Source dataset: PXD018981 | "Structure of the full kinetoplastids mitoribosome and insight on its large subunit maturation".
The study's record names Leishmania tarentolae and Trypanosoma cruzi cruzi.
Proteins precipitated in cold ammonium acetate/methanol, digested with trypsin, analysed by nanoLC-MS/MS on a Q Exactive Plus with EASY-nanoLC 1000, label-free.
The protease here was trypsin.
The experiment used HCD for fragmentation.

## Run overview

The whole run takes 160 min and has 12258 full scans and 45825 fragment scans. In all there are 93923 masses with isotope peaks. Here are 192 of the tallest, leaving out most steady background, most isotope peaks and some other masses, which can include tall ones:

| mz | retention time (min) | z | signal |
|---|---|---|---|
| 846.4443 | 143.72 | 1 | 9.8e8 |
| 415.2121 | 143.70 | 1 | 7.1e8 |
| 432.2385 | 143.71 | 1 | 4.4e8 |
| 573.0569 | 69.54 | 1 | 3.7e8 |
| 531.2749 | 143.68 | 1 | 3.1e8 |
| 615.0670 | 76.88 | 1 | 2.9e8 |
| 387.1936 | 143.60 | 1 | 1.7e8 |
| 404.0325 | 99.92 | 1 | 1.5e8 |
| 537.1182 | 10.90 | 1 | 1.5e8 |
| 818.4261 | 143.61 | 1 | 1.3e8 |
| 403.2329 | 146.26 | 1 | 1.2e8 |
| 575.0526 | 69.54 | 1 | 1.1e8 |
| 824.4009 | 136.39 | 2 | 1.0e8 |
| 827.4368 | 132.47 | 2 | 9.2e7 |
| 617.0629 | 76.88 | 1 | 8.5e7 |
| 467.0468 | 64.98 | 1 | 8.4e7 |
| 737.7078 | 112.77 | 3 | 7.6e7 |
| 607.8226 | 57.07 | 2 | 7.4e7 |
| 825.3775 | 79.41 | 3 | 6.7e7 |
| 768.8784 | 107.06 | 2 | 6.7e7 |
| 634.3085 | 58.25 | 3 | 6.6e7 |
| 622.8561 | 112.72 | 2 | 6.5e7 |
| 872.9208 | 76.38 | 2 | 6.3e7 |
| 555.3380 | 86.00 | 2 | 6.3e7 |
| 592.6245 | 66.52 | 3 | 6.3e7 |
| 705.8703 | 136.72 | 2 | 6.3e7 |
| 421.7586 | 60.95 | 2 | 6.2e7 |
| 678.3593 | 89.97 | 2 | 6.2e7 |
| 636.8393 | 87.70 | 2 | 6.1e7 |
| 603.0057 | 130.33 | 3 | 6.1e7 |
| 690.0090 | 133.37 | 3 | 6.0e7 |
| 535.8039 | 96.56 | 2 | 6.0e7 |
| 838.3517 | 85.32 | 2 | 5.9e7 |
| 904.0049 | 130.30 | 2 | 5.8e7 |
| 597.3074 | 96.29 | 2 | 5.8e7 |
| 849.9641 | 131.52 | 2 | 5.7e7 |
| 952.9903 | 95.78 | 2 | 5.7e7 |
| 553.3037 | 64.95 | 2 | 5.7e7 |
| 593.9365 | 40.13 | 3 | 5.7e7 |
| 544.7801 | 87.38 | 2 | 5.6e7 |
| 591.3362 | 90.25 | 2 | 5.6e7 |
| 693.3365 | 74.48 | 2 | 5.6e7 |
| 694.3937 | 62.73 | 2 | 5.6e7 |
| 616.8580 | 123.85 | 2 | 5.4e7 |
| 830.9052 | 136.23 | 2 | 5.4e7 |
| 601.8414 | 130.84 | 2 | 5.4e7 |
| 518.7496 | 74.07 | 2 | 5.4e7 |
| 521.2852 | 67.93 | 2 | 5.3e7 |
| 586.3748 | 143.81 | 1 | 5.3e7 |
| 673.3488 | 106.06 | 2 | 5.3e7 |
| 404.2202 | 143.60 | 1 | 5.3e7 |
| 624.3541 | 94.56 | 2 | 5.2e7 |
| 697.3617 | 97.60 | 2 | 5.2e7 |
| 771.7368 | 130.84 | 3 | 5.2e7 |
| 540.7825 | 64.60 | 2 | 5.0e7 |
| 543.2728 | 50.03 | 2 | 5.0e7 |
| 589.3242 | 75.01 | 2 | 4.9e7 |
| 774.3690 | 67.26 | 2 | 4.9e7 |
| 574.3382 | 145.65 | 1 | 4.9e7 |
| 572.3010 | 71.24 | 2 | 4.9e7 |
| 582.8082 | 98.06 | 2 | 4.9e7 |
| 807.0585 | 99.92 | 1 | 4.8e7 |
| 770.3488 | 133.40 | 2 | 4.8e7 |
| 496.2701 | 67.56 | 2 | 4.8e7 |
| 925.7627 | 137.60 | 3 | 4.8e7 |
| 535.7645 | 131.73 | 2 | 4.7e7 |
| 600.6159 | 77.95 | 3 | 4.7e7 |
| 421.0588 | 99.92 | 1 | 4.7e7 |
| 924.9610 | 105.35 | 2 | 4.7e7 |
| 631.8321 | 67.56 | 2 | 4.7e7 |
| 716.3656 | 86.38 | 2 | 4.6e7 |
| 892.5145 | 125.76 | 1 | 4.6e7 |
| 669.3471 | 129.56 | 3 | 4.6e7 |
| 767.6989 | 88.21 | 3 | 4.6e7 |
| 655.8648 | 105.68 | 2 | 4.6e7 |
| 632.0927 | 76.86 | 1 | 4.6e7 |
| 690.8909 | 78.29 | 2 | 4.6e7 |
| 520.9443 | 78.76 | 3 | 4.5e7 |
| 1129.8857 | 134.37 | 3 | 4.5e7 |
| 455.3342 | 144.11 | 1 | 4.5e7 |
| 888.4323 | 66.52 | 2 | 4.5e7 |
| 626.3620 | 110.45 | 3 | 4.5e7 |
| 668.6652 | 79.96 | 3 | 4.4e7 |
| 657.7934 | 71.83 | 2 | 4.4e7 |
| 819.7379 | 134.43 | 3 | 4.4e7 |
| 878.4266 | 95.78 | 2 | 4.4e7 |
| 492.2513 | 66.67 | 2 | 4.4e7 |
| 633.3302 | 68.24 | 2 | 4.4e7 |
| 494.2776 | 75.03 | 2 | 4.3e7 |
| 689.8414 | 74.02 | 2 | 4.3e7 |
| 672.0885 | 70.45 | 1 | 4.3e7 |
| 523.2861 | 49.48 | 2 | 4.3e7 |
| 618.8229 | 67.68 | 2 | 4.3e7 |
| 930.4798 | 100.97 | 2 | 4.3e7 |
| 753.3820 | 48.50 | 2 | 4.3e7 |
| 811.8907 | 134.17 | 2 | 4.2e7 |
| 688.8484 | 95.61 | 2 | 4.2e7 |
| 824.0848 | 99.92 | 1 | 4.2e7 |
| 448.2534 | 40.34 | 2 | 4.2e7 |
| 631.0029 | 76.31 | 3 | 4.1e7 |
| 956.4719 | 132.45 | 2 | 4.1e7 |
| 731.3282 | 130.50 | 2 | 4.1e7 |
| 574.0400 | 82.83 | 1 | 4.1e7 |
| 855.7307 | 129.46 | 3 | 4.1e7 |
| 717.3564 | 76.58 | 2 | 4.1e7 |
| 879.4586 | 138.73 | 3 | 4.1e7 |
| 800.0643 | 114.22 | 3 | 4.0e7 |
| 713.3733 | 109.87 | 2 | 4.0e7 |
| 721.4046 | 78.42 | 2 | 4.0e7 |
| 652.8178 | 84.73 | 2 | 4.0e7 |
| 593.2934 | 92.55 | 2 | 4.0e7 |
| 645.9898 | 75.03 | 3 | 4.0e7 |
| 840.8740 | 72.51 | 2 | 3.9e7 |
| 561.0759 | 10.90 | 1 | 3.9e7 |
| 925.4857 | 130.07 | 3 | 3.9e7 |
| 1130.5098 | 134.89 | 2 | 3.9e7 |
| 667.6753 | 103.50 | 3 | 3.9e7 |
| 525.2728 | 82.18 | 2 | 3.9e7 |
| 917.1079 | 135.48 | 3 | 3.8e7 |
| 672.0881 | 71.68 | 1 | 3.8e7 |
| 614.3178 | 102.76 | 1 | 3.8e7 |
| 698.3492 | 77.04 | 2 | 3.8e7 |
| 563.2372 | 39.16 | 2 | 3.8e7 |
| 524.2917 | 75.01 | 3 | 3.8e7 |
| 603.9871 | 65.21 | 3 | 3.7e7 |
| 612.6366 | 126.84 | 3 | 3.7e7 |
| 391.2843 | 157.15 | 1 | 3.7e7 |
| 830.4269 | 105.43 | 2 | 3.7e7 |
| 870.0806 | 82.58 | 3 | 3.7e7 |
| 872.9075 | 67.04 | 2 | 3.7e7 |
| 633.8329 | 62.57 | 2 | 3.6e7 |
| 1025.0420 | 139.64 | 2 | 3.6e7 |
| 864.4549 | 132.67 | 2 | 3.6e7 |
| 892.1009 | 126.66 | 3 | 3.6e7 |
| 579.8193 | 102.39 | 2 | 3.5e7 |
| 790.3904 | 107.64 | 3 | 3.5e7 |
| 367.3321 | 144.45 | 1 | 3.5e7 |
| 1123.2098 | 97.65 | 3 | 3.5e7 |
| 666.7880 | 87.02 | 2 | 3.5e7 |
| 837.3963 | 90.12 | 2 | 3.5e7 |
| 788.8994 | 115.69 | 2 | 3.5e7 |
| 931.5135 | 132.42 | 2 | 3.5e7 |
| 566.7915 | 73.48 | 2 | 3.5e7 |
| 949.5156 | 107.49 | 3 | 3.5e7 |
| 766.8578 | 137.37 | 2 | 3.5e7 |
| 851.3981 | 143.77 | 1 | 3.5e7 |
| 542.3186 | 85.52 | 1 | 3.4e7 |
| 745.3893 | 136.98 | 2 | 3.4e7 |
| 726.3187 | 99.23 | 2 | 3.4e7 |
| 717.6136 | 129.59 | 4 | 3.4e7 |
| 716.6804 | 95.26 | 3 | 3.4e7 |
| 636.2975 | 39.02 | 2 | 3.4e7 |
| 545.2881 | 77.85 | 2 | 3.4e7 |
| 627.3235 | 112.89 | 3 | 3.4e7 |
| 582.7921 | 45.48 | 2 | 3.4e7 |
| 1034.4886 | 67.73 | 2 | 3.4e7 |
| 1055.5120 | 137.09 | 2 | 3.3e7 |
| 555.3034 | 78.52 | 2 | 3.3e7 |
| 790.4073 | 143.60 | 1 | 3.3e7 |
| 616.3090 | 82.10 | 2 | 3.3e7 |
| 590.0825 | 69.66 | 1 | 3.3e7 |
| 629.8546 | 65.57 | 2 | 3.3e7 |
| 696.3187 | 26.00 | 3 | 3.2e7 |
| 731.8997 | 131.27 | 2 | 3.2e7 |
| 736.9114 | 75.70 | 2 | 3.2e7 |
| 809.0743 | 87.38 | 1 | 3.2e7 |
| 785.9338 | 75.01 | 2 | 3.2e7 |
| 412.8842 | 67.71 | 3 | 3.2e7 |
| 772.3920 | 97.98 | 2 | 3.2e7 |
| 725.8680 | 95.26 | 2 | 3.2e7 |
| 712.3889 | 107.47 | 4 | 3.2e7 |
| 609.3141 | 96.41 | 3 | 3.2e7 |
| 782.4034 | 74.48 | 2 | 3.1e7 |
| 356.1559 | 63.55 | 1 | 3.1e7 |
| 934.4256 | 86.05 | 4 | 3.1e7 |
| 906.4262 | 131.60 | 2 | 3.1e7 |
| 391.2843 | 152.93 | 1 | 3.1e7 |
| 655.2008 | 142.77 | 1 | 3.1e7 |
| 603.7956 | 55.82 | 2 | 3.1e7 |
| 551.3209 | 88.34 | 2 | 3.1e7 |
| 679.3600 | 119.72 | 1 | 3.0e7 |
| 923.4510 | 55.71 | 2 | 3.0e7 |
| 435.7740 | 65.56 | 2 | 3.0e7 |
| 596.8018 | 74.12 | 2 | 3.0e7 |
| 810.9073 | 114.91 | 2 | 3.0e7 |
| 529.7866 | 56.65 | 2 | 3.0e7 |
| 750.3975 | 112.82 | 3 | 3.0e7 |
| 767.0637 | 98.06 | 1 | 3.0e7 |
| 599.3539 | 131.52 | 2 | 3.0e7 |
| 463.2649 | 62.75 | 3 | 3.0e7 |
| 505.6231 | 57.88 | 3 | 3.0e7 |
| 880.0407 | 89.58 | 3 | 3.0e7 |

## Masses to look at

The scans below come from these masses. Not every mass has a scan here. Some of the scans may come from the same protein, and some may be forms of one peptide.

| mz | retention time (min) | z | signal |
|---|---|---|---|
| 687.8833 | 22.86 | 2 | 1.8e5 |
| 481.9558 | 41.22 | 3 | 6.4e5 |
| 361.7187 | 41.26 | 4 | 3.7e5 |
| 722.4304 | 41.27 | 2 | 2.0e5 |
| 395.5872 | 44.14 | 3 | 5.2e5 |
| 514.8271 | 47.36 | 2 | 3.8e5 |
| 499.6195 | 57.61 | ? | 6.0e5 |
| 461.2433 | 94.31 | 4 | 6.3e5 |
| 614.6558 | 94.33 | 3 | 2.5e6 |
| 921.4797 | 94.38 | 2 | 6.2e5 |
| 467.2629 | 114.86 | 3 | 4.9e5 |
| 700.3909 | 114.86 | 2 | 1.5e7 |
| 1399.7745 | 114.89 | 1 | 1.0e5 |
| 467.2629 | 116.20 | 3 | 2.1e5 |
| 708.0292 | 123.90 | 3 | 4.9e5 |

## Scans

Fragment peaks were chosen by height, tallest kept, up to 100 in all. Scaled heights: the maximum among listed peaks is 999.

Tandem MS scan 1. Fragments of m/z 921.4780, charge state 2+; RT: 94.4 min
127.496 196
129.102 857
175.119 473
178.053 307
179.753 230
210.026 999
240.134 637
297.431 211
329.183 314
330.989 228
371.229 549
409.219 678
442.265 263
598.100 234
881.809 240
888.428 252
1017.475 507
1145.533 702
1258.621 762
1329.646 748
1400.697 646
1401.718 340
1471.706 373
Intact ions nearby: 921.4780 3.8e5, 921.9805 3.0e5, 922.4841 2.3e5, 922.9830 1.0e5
Interpretation: EKLAAAIQEHVQDAYR
Estimated confidence: 98%
From: 30s ribosomal protein S17-like protein (LtaPh_3538600, A0A640KTH7)
Peak annotations:
* 175.119 = y1
* 240.134 = b2-H2O
* 371.229 = b3
* 409.219 = y3
* 442.265 = b4
* 888.428 = y7
* 1017.475 = y8
* 1145.533 = y9
* 1258.621 = y10
* 1329.646 = y11
* 1400.697 = y12
* 1471.706 = y13

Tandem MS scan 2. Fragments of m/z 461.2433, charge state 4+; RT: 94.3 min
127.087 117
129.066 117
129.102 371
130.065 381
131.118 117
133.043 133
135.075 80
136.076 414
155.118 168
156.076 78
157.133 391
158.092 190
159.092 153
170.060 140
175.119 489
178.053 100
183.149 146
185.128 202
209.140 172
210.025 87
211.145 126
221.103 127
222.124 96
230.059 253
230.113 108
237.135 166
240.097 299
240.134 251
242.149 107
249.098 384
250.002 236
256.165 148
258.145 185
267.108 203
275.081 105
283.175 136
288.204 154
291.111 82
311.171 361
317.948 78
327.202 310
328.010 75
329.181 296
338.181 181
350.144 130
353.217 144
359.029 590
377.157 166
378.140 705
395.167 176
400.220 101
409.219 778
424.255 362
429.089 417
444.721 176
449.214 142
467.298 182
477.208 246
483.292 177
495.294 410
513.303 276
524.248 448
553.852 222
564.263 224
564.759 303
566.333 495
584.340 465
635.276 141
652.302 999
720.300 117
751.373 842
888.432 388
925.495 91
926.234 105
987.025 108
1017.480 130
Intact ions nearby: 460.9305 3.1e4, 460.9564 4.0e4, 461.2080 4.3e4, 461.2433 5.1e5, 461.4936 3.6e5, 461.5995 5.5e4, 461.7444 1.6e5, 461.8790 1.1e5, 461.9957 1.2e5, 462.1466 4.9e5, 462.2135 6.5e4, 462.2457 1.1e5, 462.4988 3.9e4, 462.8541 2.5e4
Same neutral mass as scan 1, in a different charge state and at about the same time. Shared peaks include scan 1's y1, y3, y7 and y8.
Interpretation: EKLAAAIQEHVQDAYR
Estimated confidence: 99%
From: 30s ribosomal protein S17-like protein (LtaPh_3538600, A0A640KTH7)
Peak annotations:
* 136.076 = imm. Y
* 157.133 = internal LA-CO
* 158.092 = y1-NH3
* 175.119 = y1
* 185.128 = internal LA
* 209.140 = internal HV-CO
* 237.135 = internal HV
* 240.134 = b2-H2O
* 242.149 = internal IQ
* 249.098 = internal EH-H2O
* 256.165 = internal LAA
* 258.145 = b2
* 267.108 = internal EH
* 327.202 = internal LAAA
* 338.181 = y2
* 353.217 = b3-H2O
* 377.157 = internal QEH-H2O
* 395.167 = internal QEH
* 409.219 = y3
* 424.255 = b4-H2O
* 444.721 = y7++
* 495.294 = b5-H2O
* 513.303 = b5
* 524.248 = y4
* 564.263 = y9-H2O++
* 564.759 = y9-NH3++
* 566.333 = b6-H2O
* 584.340 = b6
* 635.276 = y5-NH3
* 652.302 = y5
* 751.373 = y6
* 888.432 = y7
* 1017.480 = y8

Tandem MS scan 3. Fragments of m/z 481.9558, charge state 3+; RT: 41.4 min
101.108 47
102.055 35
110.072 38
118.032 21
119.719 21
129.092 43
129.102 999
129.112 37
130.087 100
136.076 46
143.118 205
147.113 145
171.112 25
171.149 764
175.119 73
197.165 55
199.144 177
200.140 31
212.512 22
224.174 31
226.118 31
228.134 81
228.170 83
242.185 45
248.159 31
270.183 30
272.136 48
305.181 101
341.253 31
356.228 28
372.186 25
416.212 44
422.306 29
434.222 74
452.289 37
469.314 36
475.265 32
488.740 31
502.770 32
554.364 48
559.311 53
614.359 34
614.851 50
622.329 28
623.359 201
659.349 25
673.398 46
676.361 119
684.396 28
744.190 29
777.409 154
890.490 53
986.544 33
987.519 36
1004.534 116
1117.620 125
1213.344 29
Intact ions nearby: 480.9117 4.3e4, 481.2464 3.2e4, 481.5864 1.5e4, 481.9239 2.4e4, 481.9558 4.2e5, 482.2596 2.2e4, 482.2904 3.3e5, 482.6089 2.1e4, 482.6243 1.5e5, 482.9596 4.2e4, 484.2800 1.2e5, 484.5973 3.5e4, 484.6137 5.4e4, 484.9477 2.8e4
Interpretation: VVKLNLTNKEGTK
Estimated confidence: 99%
From: 30s ribosomal protein S17-like protein (LtaPh_3538600, A0A640KTH7)
Peak annotations:
* 101.108 = imm. K
* 102.055 = imm. E
* 129.102 = y1-H2O
* 130.087 = y1-NH3
* 147.113 = y1
* 171.149 = a2
* 199.144 = b2
* 200.140 = internal LN-CO
* 228.134 = internal LN
* 228.170 = internal VK
* 242.185 = internal KL
* 248.159 = y2
* 305.181 = y3
* 341.253 = internal VKL
* 356.228 = internal KLN
* 372.186 = internal NKE
* 416.212 = y4-H2O
* 422.306 = b4-H2O
* 434.222 = y4
* 469.314 = internal KLNL
* 502.770 = y9++
* 554.364 = b5
* 559.311 = y10++
* 614.359 = y11-H2O++
* 614.851 = y11-NH3++
* 623.359 = y11++
* 676.361 = y6
* 777.409 = y7
* 890.490 = y8
* 1004.534 = y9
* 1117.620 = y10

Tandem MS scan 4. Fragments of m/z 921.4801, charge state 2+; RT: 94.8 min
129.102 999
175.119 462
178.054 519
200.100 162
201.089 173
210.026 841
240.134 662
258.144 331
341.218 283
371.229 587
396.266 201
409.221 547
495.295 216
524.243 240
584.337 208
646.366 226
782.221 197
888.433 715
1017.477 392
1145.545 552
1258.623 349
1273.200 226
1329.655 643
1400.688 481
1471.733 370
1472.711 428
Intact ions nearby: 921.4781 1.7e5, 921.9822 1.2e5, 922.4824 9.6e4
The same neutral mass as scan 2, at another charge. Shared peaks include scan 2's b2, b6, y1, y3, y4, y7 and y8.
Interpretation: EKLAAAIQEHVQDAYR
Estimated confidence: 99%
From: 30s ribosomal protein S17-like protein (LtaPh_3538600, A0A640KTH7)
Peak annotations:
* 175.119 = y1
* 240.134 = b2-H2O
* 258.144 = b2
* 371.229 = b3
* 409.221 = y3
* 495.295 = b5-H2O
* 524.243 = y4
* 584.337 = b6
* 888.433 = y7
* 1017.477 = y8
* 1145.545 = y9
* 1258.623 = y10
* 1329.655 = y11
* 1400.688 = y12
* 1471.733 = y13

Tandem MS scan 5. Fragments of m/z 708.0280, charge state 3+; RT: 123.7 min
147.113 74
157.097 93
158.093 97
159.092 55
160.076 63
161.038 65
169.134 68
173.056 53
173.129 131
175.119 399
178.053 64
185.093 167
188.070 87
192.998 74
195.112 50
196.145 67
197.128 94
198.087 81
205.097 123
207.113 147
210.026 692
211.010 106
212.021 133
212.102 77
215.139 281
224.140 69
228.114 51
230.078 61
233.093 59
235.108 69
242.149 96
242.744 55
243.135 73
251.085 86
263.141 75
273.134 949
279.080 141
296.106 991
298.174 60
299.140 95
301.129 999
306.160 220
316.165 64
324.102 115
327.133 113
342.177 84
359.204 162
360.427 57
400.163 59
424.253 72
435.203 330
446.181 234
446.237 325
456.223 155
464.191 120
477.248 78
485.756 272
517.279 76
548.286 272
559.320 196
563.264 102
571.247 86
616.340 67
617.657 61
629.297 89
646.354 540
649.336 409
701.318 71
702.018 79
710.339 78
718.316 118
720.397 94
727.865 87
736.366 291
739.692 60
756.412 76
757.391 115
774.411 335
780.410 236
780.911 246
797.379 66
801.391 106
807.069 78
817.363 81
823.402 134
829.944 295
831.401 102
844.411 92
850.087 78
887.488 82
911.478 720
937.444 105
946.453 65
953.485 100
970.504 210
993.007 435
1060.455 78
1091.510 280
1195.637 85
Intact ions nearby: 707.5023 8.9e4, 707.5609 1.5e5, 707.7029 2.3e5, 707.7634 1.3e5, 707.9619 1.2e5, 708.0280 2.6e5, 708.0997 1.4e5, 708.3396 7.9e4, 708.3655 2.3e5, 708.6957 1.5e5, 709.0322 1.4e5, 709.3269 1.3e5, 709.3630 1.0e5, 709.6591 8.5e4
Interpretation: HYYVFSILEPNIEGRER
Estimated confidence: 99%
From: 30s ribosomal protein S17-like protein (LtaPh_3538600, A0A640KTH7)
Peak annotations:
* 158.093 = y1-NH3
* 175.119 = y1
* 273.134 = a2
* 301.129 = b2
* 446.181 = b3-H2O
* 464.191 = b3
* 477.248 = y8-NH3++
* 485.756 = y8++
* 517.279 = y4
* 563.264 = b4
* 629.297 = y5-NH3
* 702.018 = p-H2O+++
* 780.410 = y13++
* 780.911 = y13++ isotope
* 823.402 = b14-NH3++
* 829.944 = y14++
* 911.478 = y15++
* 953.485 = y8-NH3
* 970.504 = y8
* 993.007 = y16++

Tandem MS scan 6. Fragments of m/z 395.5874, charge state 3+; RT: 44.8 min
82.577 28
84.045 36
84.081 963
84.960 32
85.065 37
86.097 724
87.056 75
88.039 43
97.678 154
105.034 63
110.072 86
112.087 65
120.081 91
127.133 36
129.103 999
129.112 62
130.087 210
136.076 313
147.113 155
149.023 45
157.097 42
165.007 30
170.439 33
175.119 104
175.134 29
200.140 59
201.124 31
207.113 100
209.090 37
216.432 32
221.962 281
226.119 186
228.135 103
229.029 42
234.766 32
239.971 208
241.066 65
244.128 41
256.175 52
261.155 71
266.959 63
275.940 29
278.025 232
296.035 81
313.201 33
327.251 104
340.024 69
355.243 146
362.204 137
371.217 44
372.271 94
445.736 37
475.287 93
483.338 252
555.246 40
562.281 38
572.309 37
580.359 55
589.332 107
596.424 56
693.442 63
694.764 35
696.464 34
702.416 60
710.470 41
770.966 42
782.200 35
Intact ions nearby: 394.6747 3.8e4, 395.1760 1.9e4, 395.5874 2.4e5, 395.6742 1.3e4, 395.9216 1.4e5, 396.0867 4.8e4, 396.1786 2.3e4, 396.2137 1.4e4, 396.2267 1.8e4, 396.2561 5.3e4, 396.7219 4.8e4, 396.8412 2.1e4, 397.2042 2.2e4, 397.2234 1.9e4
Interpretation: RVVKLNLTNK
Estimated confidence: 99%
From: 30s ribosomal protein S17-like protein (LtaPh_3538600, A0A640KTH7)
Peak annotations:
* 84.081 = imm. K-NH3
* 86.097 = imm. L/I
* 87.056 = imm. N
* 112.087 = imm. R-NH3
* 129.103 = y1-H2O
* 129.112 = a1
* 130.087 = y1-NH3
* 147.113 = y1
* 244.128 = y2-NH3
* 256.175 = b2
* 261.155 = y2
* 327.251 = a3
* 355.243 = b3
* 362.204 = y3
* 475.287 = y4
* 483.338 = b4
* 572.309 = y5-NH3
* 589.332 = y5
* 596.424 = b5
* 693.442 = b6-NH3
* 702.416 = y6
* 710.470 = b6

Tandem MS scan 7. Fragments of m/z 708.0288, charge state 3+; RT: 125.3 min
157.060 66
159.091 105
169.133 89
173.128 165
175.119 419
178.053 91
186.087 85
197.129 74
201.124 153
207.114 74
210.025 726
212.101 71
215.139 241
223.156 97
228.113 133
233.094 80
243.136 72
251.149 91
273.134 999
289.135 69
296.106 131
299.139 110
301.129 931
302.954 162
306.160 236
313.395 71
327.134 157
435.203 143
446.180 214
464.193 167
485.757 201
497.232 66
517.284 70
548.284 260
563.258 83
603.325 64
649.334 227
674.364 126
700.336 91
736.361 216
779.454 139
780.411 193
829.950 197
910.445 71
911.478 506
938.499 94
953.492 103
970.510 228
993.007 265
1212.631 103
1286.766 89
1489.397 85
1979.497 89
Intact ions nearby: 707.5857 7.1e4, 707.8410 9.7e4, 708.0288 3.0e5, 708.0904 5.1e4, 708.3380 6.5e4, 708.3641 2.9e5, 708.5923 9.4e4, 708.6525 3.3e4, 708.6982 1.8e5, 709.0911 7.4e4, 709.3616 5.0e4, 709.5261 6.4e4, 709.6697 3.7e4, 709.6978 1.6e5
Same precursor as scan 5, but 2 min later. The peaks in common include scan 5's y1, y4, y8, y8++, y13++, y14++, y15++ and y16++.
Interpretation: HYYVFSILEPNIEGRER
Estimated confidence: 99%
From: 30s ribosomal protein S17-like protein (LtaPh_3538600, A0A640KTH7)
Peak annotations:
* 173.128 = internal SI-CO
* 175.119 = y1
* 201.124 = internal SI
* 212.101 = internal PN
* 215.139 = internal LE-CO
* 243.136 = internal LE
* 273.134 = a2
* 299.139 = internal YY-CO
* 301.129 = b2
* 327.134 = internal YY
* 446.180 = b3-H2O
* 464.193 = b3
* 485.757 = y8++
* 517.284 = y4
* 563.258 = b4
* 780.411 = y13++
* 829.950 = y14++
* 910.445 = b7
* 911.478 = y15++
* 970.510 = y8
* 993.007 = y16++
* 1212.631 = y10

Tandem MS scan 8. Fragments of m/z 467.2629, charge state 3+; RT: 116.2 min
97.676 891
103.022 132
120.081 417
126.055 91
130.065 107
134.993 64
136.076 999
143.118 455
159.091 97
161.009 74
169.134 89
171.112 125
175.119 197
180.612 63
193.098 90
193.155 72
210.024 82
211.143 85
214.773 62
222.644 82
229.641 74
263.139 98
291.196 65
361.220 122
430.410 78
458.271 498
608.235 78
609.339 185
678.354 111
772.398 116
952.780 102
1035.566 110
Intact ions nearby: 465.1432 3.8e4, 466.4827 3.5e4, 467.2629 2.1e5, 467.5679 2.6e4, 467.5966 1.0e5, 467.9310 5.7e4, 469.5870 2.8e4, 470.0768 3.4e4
Interpretation: AVPPPLFGYPVSR
Estimated confidence: 99%
From: 30s ribosomal protein S17-like protein (LtaPh_3538600, A0A640KTH7)
Peak annotations:
* 120.081 = imm. F
* 136.076 = imm. Y
* 143.118 = a2
* 171.112 = b2
* 175.119 = y1
* 211.143 = internal PL
* 229.641 = y4++
* 361.220 = y3
* 458.271 = y4
* 609.339 = internal PPPLFG
* 678.354 = y6
* 1035.566 = y9

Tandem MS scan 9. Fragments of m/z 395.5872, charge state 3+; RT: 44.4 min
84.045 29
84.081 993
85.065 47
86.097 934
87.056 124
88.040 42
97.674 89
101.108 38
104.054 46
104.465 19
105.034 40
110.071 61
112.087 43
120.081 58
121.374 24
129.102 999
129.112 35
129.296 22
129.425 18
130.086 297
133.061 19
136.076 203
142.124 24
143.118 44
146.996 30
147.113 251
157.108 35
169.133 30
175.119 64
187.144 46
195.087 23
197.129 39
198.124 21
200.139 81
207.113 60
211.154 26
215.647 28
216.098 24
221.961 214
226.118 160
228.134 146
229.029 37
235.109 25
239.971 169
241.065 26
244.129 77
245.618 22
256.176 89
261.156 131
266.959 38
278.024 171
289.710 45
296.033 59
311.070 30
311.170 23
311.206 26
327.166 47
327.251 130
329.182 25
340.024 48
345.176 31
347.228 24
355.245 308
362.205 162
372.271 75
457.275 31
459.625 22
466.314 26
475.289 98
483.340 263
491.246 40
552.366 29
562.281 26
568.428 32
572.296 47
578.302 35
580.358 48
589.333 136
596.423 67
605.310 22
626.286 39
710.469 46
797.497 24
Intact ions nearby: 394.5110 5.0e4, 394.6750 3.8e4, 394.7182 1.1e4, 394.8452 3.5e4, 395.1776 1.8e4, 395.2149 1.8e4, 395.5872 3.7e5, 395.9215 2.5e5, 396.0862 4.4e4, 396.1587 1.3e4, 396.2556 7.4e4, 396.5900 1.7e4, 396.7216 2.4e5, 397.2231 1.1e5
The same precursor as scan 6 and at about the same time. The peaks in common include scan 6's b4, b5, b6, y1, y2, y3, y4 and y5.
Interpretation: RVVKLNLTNK
Estimated confidence: 99%
From: 30s ribosomal protein S17-like protein (LtaPh_3538600, A0A640KTH7)
Peak annotations:
* 84.081 = imm. K-NH3
* 86.097 = imm. L/I
* 87.056 = imm. N
* 101.108 = imm. K
* 112.087 = imm. R-NH3
* 120.081 = b2-NH3++
* 129.102 = y1-H2O
* 129.112 = a1
* 130.086 = y1-NH3
* 147.113 = y1
* 244.129 = y2-NH3
* 256.176 = b2
* 261.156 = y2
* 289.710 = b5-H2O++
* 311.170 = internal NLT-H2O
* 327.251 = a3
* 329.182 = internal NLT
* 345.176 = y3-NH3
* 347.228 = b6-NH3++
* 355.245 = b3
* 362.205 = y3
* 457.275 = y4-H2O
* 466.314 = b4-NH3
* 475.289 = y4
* 483.340 = b4
* 568.428 = a5
* 572.296 = y5-NH3
* 589.333 = y5
* 596.423 = b5
* 710.469 = b6

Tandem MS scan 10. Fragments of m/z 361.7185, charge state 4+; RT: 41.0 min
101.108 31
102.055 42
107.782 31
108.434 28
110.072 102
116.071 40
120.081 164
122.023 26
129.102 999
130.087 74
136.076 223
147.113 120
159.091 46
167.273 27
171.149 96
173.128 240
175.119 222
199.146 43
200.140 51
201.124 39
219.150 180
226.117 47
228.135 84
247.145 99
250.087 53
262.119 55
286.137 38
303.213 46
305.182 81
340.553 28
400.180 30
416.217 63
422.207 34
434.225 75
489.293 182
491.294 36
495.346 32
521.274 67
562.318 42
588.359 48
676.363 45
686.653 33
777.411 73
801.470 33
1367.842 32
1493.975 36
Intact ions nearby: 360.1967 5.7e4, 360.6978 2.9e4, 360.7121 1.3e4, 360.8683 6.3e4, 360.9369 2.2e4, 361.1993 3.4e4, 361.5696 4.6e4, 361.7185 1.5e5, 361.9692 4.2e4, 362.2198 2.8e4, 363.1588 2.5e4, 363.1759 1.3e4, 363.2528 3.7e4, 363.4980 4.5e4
Same neutral mass as scan 3, in a different charge state and at about the same time. The peaks in common include that scan's b2, y1, y3, y4, y6 and y7.
Interpretation: VVKLNLTNKEGTK
Estimated confidence: 99%
From: 30s ribosomal protein S17-like protein (LtaPh_3538600, A0A640KTH7)
Peak annotations:
* 101.108 = imm. K
* 102.055 = imm. E
* 116.071 = y2-NH3++
* 129.102 = y1-H2O
* 130.087 = y1-NH3
* 147.113 = y1
* 171.149 = a2
* 199.146 = b2
* 305.182 = y3
* 416.217 = y4-H2O
* 434.225 = y4
* 562.318 = y5
* 676.363 = y6
* 777.411 = y7

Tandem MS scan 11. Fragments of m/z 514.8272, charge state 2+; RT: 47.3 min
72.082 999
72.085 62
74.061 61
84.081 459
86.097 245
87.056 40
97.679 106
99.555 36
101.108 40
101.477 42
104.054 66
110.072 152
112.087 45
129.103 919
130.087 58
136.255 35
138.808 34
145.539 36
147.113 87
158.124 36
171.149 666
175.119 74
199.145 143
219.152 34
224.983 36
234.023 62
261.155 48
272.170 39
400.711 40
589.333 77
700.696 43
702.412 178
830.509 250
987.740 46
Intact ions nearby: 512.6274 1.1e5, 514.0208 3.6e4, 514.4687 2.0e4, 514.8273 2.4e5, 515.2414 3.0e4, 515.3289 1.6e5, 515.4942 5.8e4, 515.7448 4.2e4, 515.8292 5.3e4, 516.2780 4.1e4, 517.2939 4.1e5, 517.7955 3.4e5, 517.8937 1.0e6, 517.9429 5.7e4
Against scan 9, this peptide measures about 156.10 Da lighter. Recurring here: that scan's y1, y2 and y5. Moved by the same mass: that scan's b3 to 199.145 (b2 here).
Interpretation: VVKLNLTNK
Estimated confidence: 99%
From: 30s ribosomal protein S17-like protein (LtaPh_3538600, A0A640KTH7)
Peak annotations:
* 72.082 = imm. V
* 74.061 = imm. T
* 84.081 = imm. K-NH3
* 86.097 = imm. L/I
* 87.056 = imm. N
* 101.108 = imm. K
* 129.103 = y1-H2O
* 130.087 = y1-NH3
* 147.113 = y1
* 171.149 = a2
* 199.145 = b2
* 261.155 = y2
* 589.333 = y5
* 702.412 = y6
* 830.509 = y7

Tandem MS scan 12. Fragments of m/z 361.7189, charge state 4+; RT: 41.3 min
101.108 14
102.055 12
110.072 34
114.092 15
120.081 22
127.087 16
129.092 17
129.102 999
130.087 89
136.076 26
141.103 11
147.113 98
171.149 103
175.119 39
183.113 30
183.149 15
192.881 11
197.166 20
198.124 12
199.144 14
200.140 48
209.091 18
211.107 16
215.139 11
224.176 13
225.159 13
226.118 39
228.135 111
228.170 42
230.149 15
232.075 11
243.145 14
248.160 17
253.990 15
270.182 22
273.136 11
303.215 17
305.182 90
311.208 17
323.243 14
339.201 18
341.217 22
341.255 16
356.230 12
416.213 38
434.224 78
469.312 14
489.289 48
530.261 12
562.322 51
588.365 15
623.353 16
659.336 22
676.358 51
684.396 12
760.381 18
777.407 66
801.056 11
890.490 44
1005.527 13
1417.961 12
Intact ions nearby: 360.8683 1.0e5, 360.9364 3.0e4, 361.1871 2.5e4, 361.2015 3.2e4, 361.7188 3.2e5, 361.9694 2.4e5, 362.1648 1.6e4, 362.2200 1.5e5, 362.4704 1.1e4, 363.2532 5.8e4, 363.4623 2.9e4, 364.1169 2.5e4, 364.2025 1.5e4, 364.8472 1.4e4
Same neutral mass as scan 3, in a different charge state and at about the same time. The peaks in common include that scan's y1, y2, y3, y4, y6, y7, y8 and y11++.
Interpretation: VVKLNLTNKEGTK
Estimated confidence: 99%
From: 30s ribosomal protein S17-like protein (LtaPh_3538600, A0A640KTH7)
Peak annotations:
* 101.108 = imm. K
* 102.055 = imm. E
* 129.102 = y1-H2O
* 130.087 = y1-NH3
* 147.113 = y1
* 171.149 = a2
* 199.144 = b2
* 230.149 = y2-H2O
* 248.160 = y2
* 305.182 = y3
* 341.217 = internal LNL
* 341.255 = internal VKL
* 356.230 = internal KLN
* 416.213 = y4-H2O
* 434.224 = y4
* 469.312 = internal KLNL
* 562.322 = y5
* 623.353 = y11++
* 659.336 = y6-NH3
* 676.358 = y6
* 760.381 = y7-NH3
* 777.407 = y7
* 890.490 = y8

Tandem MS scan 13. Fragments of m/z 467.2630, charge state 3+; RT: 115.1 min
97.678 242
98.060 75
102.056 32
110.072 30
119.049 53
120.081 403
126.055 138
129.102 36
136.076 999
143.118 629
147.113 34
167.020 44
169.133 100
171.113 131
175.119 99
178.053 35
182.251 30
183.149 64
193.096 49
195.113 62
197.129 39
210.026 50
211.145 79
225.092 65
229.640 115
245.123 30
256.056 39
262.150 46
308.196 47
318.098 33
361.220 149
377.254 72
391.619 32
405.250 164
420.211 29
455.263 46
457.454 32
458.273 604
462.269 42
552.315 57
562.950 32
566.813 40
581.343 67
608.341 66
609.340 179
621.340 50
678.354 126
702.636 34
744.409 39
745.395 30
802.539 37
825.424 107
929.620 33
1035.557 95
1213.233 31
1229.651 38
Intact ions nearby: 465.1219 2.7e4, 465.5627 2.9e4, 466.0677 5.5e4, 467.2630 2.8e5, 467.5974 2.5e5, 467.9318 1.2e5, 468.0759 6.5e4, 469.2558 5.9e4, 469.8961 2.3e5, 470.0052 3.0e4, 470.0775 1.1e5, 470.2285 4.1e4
Same precursor as scan 8. Recurring here: scan 8's b2, y1, y3, y4, y4++, y6 and y9.
Interpretation: AVPPPLFGYPVSR
Estimated confidence: 99%
From: 30s ribosomal protein S17-like protein (LtaPh_3538600, A0A640KTH7)
Peak annotations:
* 120.081 = imm. F
* 136.076 = imm. Y
* 143.118 = a2
* 169.133 = internal VP-CO
* 171.113 = b2
* 175.119 = y1
* 183.149 = internal PL-CO
* 195.113 = internal PP
* 197.129 = internal VP
* 211.145 = internal PL
* 229.640 = y4++
* 245.123 = y2-NH3
* 262.150 = y2
* 308.196 = internal PPL
* 361.220 = y3
* 405.250 = internal PPPL
* 455.263 = internal PPLF
* 458.273 = y4
* 462.269 = b5
* 552.315 = internal PPPLF
* 566.813 = y10++
* 609.340 = internal PPPLFG
* 621.340 = y5
* 678.354 = y6
* 825.424 = y7
* 1035.557 = y9

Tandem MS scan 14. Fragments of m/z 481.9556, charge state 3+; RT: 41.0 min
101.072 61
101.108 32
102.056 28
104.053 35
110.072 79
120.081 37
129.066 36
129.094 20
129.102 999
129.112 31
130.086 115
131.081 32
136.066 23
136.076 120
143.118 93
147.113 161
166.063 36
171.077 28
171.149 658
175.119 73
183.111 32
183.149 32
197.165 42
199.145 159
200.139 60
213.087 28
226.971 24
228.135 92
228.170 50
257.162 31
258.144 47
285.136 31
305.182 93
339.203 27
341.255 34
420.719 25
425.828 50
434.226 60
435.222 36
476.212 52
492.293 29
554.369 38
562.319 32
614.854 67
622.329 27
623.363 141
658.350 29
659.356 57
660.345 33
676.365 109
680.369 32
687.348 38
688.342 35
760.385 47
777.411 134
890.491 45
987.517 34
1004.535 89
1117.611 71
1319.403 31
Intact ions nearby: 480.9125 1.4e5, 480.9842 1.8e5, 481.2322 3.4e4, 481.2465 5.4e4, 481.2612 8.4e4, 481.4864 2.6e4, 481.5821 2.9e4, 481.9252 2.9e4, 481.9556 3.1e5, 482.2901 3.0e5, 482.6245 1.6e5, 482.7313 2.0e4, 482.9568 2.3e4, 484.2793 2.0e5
The same neutral mass as scan 10, in a different charge state and at about the same time. Recurring here: that scan's b2, y1, y3, y4, y5, y6 and y7.
Interpretation: VVKLNLTNKEGTK
Estimated confidence: 99%
From: 30s ribosomal protein S17-like protein (LtaPh_3538600, A0A640KTH7)
Peak annotations:
* 101.108 = imm. K
* 102.056 = imm. E
* 129.102 = y1-H2O
* 130.086 = y1-NH3
* 147.113 = y1
* 171.149 = a2
* 199.145 = b2
* 200.139 = internal LN-CO
* 228.135 = internal LN
* 228.170 = internal VK
* 258.144 = internal KE
* 305.182 = y3
* 341.255 = internal VKL
* 434.226 = y4
* 554.369 = b5
* 562.319 = y5
* 614.854 = y11-NH3++
* 623.363 = y11++
* 658.350 = y6-H2O
* 676.365 = y6
* 760.385 = y7-NH3
* 777.411 = y7
* 890.491 = y8
* 987.517 = y9-NH3
* 1004.535 = y9
* 1117.611 = y10

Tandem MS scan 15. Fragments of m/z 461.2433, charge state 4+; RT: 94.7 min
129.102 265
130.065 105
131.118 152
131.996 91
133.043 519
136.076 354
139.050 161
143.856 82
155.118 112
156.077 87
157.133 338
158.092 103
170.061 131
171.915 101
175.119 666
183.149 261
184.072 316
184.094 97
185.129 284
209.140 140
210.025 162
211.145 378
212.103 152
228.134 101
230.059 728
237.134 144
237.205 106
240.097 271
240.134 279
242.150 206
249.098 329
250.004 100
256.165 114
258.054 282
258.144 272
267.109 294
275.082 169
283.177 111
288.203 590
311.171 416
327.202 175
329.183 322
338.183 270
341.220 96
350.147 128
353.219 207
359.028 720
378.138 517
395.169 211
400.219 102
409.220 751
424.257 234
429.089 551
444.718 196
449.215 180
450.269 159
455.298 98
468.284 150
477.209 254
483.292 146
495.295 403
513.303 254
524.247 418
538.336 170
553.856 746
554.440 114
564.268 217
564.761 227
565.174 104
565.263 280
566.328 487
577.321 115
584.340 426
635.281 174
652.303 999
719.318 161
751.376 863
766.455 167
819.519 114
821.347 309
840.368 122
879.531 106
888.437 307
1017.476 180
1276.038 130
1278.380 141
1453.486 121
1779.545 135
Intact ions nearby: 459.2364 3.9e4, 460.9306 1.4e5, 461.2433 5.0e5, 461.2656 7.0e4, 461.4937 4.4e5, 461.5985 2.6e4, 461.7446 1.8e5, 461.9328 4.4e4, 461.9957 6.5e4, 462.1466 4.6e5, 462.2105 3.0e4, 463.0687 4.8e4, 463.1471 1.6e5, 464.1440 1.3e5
Same precursor as scan 2 and at about the same time. Shared peaks include scan 2's y2, y3, y4, y5, y6, y7, y7++ and y8.
Interpretation: EKLAAAIQEHVQDAYR
Estimated confidence: 99%
From: 30s ribosomal protein S17-like protein (LtaPh_3538600, A0A640KTH7)
Peak annotations:
* 136.076 = imm. Y
* 158.092 = y1-NH3
* 175.119 = y1
* 240.134 = b2-H2O
* 256.165 = internal LAA
* 258.144 = b2
* 327.202 = internal LAAA
* 338.183 = y2
* 353.219 = b3-H2O
* 395.169 = internal QEH
* 409.220 = y3
* 424.257 = b4-H2O
* 444.718 = y7++
* 495.295 = b5-H2O
* 513.303 = b5
* 524.247 = y4
* 564.268 = y9-H2O++
* 564.761 = y9-NH3++
* 565.263 = y9-NH3++ isotope
* 566.328 = b6-H2O
* 584.340 = b6
* 635.281 = y5-NH3
* 652.303 = y5
* 751.376 = y6
* 888.437 = y7
* 1017.476 = y8

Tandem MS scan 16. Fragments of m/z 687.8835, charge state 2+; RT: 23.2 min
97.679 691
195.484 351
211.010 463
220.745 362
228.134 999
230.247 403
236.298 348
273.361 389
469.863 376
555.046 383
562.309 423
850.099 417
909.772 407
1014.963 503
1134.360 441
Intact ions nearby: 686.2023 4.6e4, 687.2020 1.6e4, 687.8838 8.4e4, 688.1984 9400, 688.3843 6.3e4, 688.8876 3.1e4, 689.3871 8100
Interpretation: LNLTNKEGTKEK
Estimated confidence: 60%
From: 30s ribosomal protein S17-like protein (LtaPh_3538600, A0A640KTH7), if the peptide is right
Peak annotations:
* 228.134 = b2
* 562.309 = y5

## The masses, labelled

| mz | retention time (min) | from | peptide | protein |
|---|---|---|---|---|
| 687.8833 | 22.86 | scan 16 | LNLTNKEGTKEK (uncertain) | 30s ribosomal protein S17-like protein (A0A640KTH7), if the peptide is right |
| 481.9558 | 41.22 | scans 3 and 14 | VVKLNLTNKEGTK | 30s ribosomal protein S17-like protein (A0A640KTH7) |
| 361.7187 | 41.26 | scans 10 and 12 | VVKLNLTNKEGTK | 30s ribosomal protein S17-like protein (A0A640KTH7) |
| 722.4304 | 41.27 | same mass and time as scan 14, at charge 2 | VVKLNLTNKEGTK | 30s ribosomal protein S17-like protein (A0A640KTH7) |
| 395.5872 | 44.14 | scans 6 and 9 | RVVKLNLTNK | 30s ribosomal protein S17-like protein (A0A640KTH7) |
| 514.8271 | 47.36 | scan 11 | VVKLNLTNK | 30s ribosomal protein S17-like protein (A0A640KTH7) |
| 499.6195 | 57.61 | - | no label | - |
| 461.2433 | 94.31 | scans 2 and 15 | EKLAAAIQEHVQDAYR | 30s ribosomal protein S17-like protein (A0A640KTH7) |
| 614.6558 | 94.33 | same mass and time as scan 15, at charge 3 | EKLAAAIQEHVQDAYR | 30s ribosomal protein S17-like protein (A0A640KTH7) |
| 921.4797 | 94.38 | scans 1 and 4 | EKLAAAIQEHVQDAYR | 30s ribosomal protein S17-like protein (A0A640KTH7) |
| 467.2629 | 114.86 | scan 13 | AVPPPLFGYPVSR | 30s ribosomal protein S17-like protein (A0A640KTH7) |
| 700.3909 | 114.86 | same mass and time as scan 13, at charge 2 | AVPPPLFGYPVSR | 30s ribosomal protein S17-like protein (A0A640KTH7) |
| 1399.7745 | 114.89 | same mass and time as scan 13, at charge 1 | AVPPPLFGYPVSR | 30s ribosomal protein S17-like protein (A0A640KTH7) |
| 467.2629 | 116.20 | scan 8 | AVPPPLFGYPVSR | 30s ribosomal protein S17-like protein (A0A640KTH7) |
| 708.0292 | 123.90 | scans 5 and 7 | HYYVFSILEPNIEGRER | 30s ribosomal protein S17-like protein (A0A640KTH7) |

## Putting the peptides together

- Scans 1, 2, 3, 4, 5, 6, 7, 8, 9, 10, 11, 12, 13, 14 and 15: 6 peptides of 30s ribosomal protein S17-like protein (LtaPh_3538600, A0A640KTH7). These scans cover residues 158-174 and 181-223 of its 312 residues. Scan 16 may belong here too.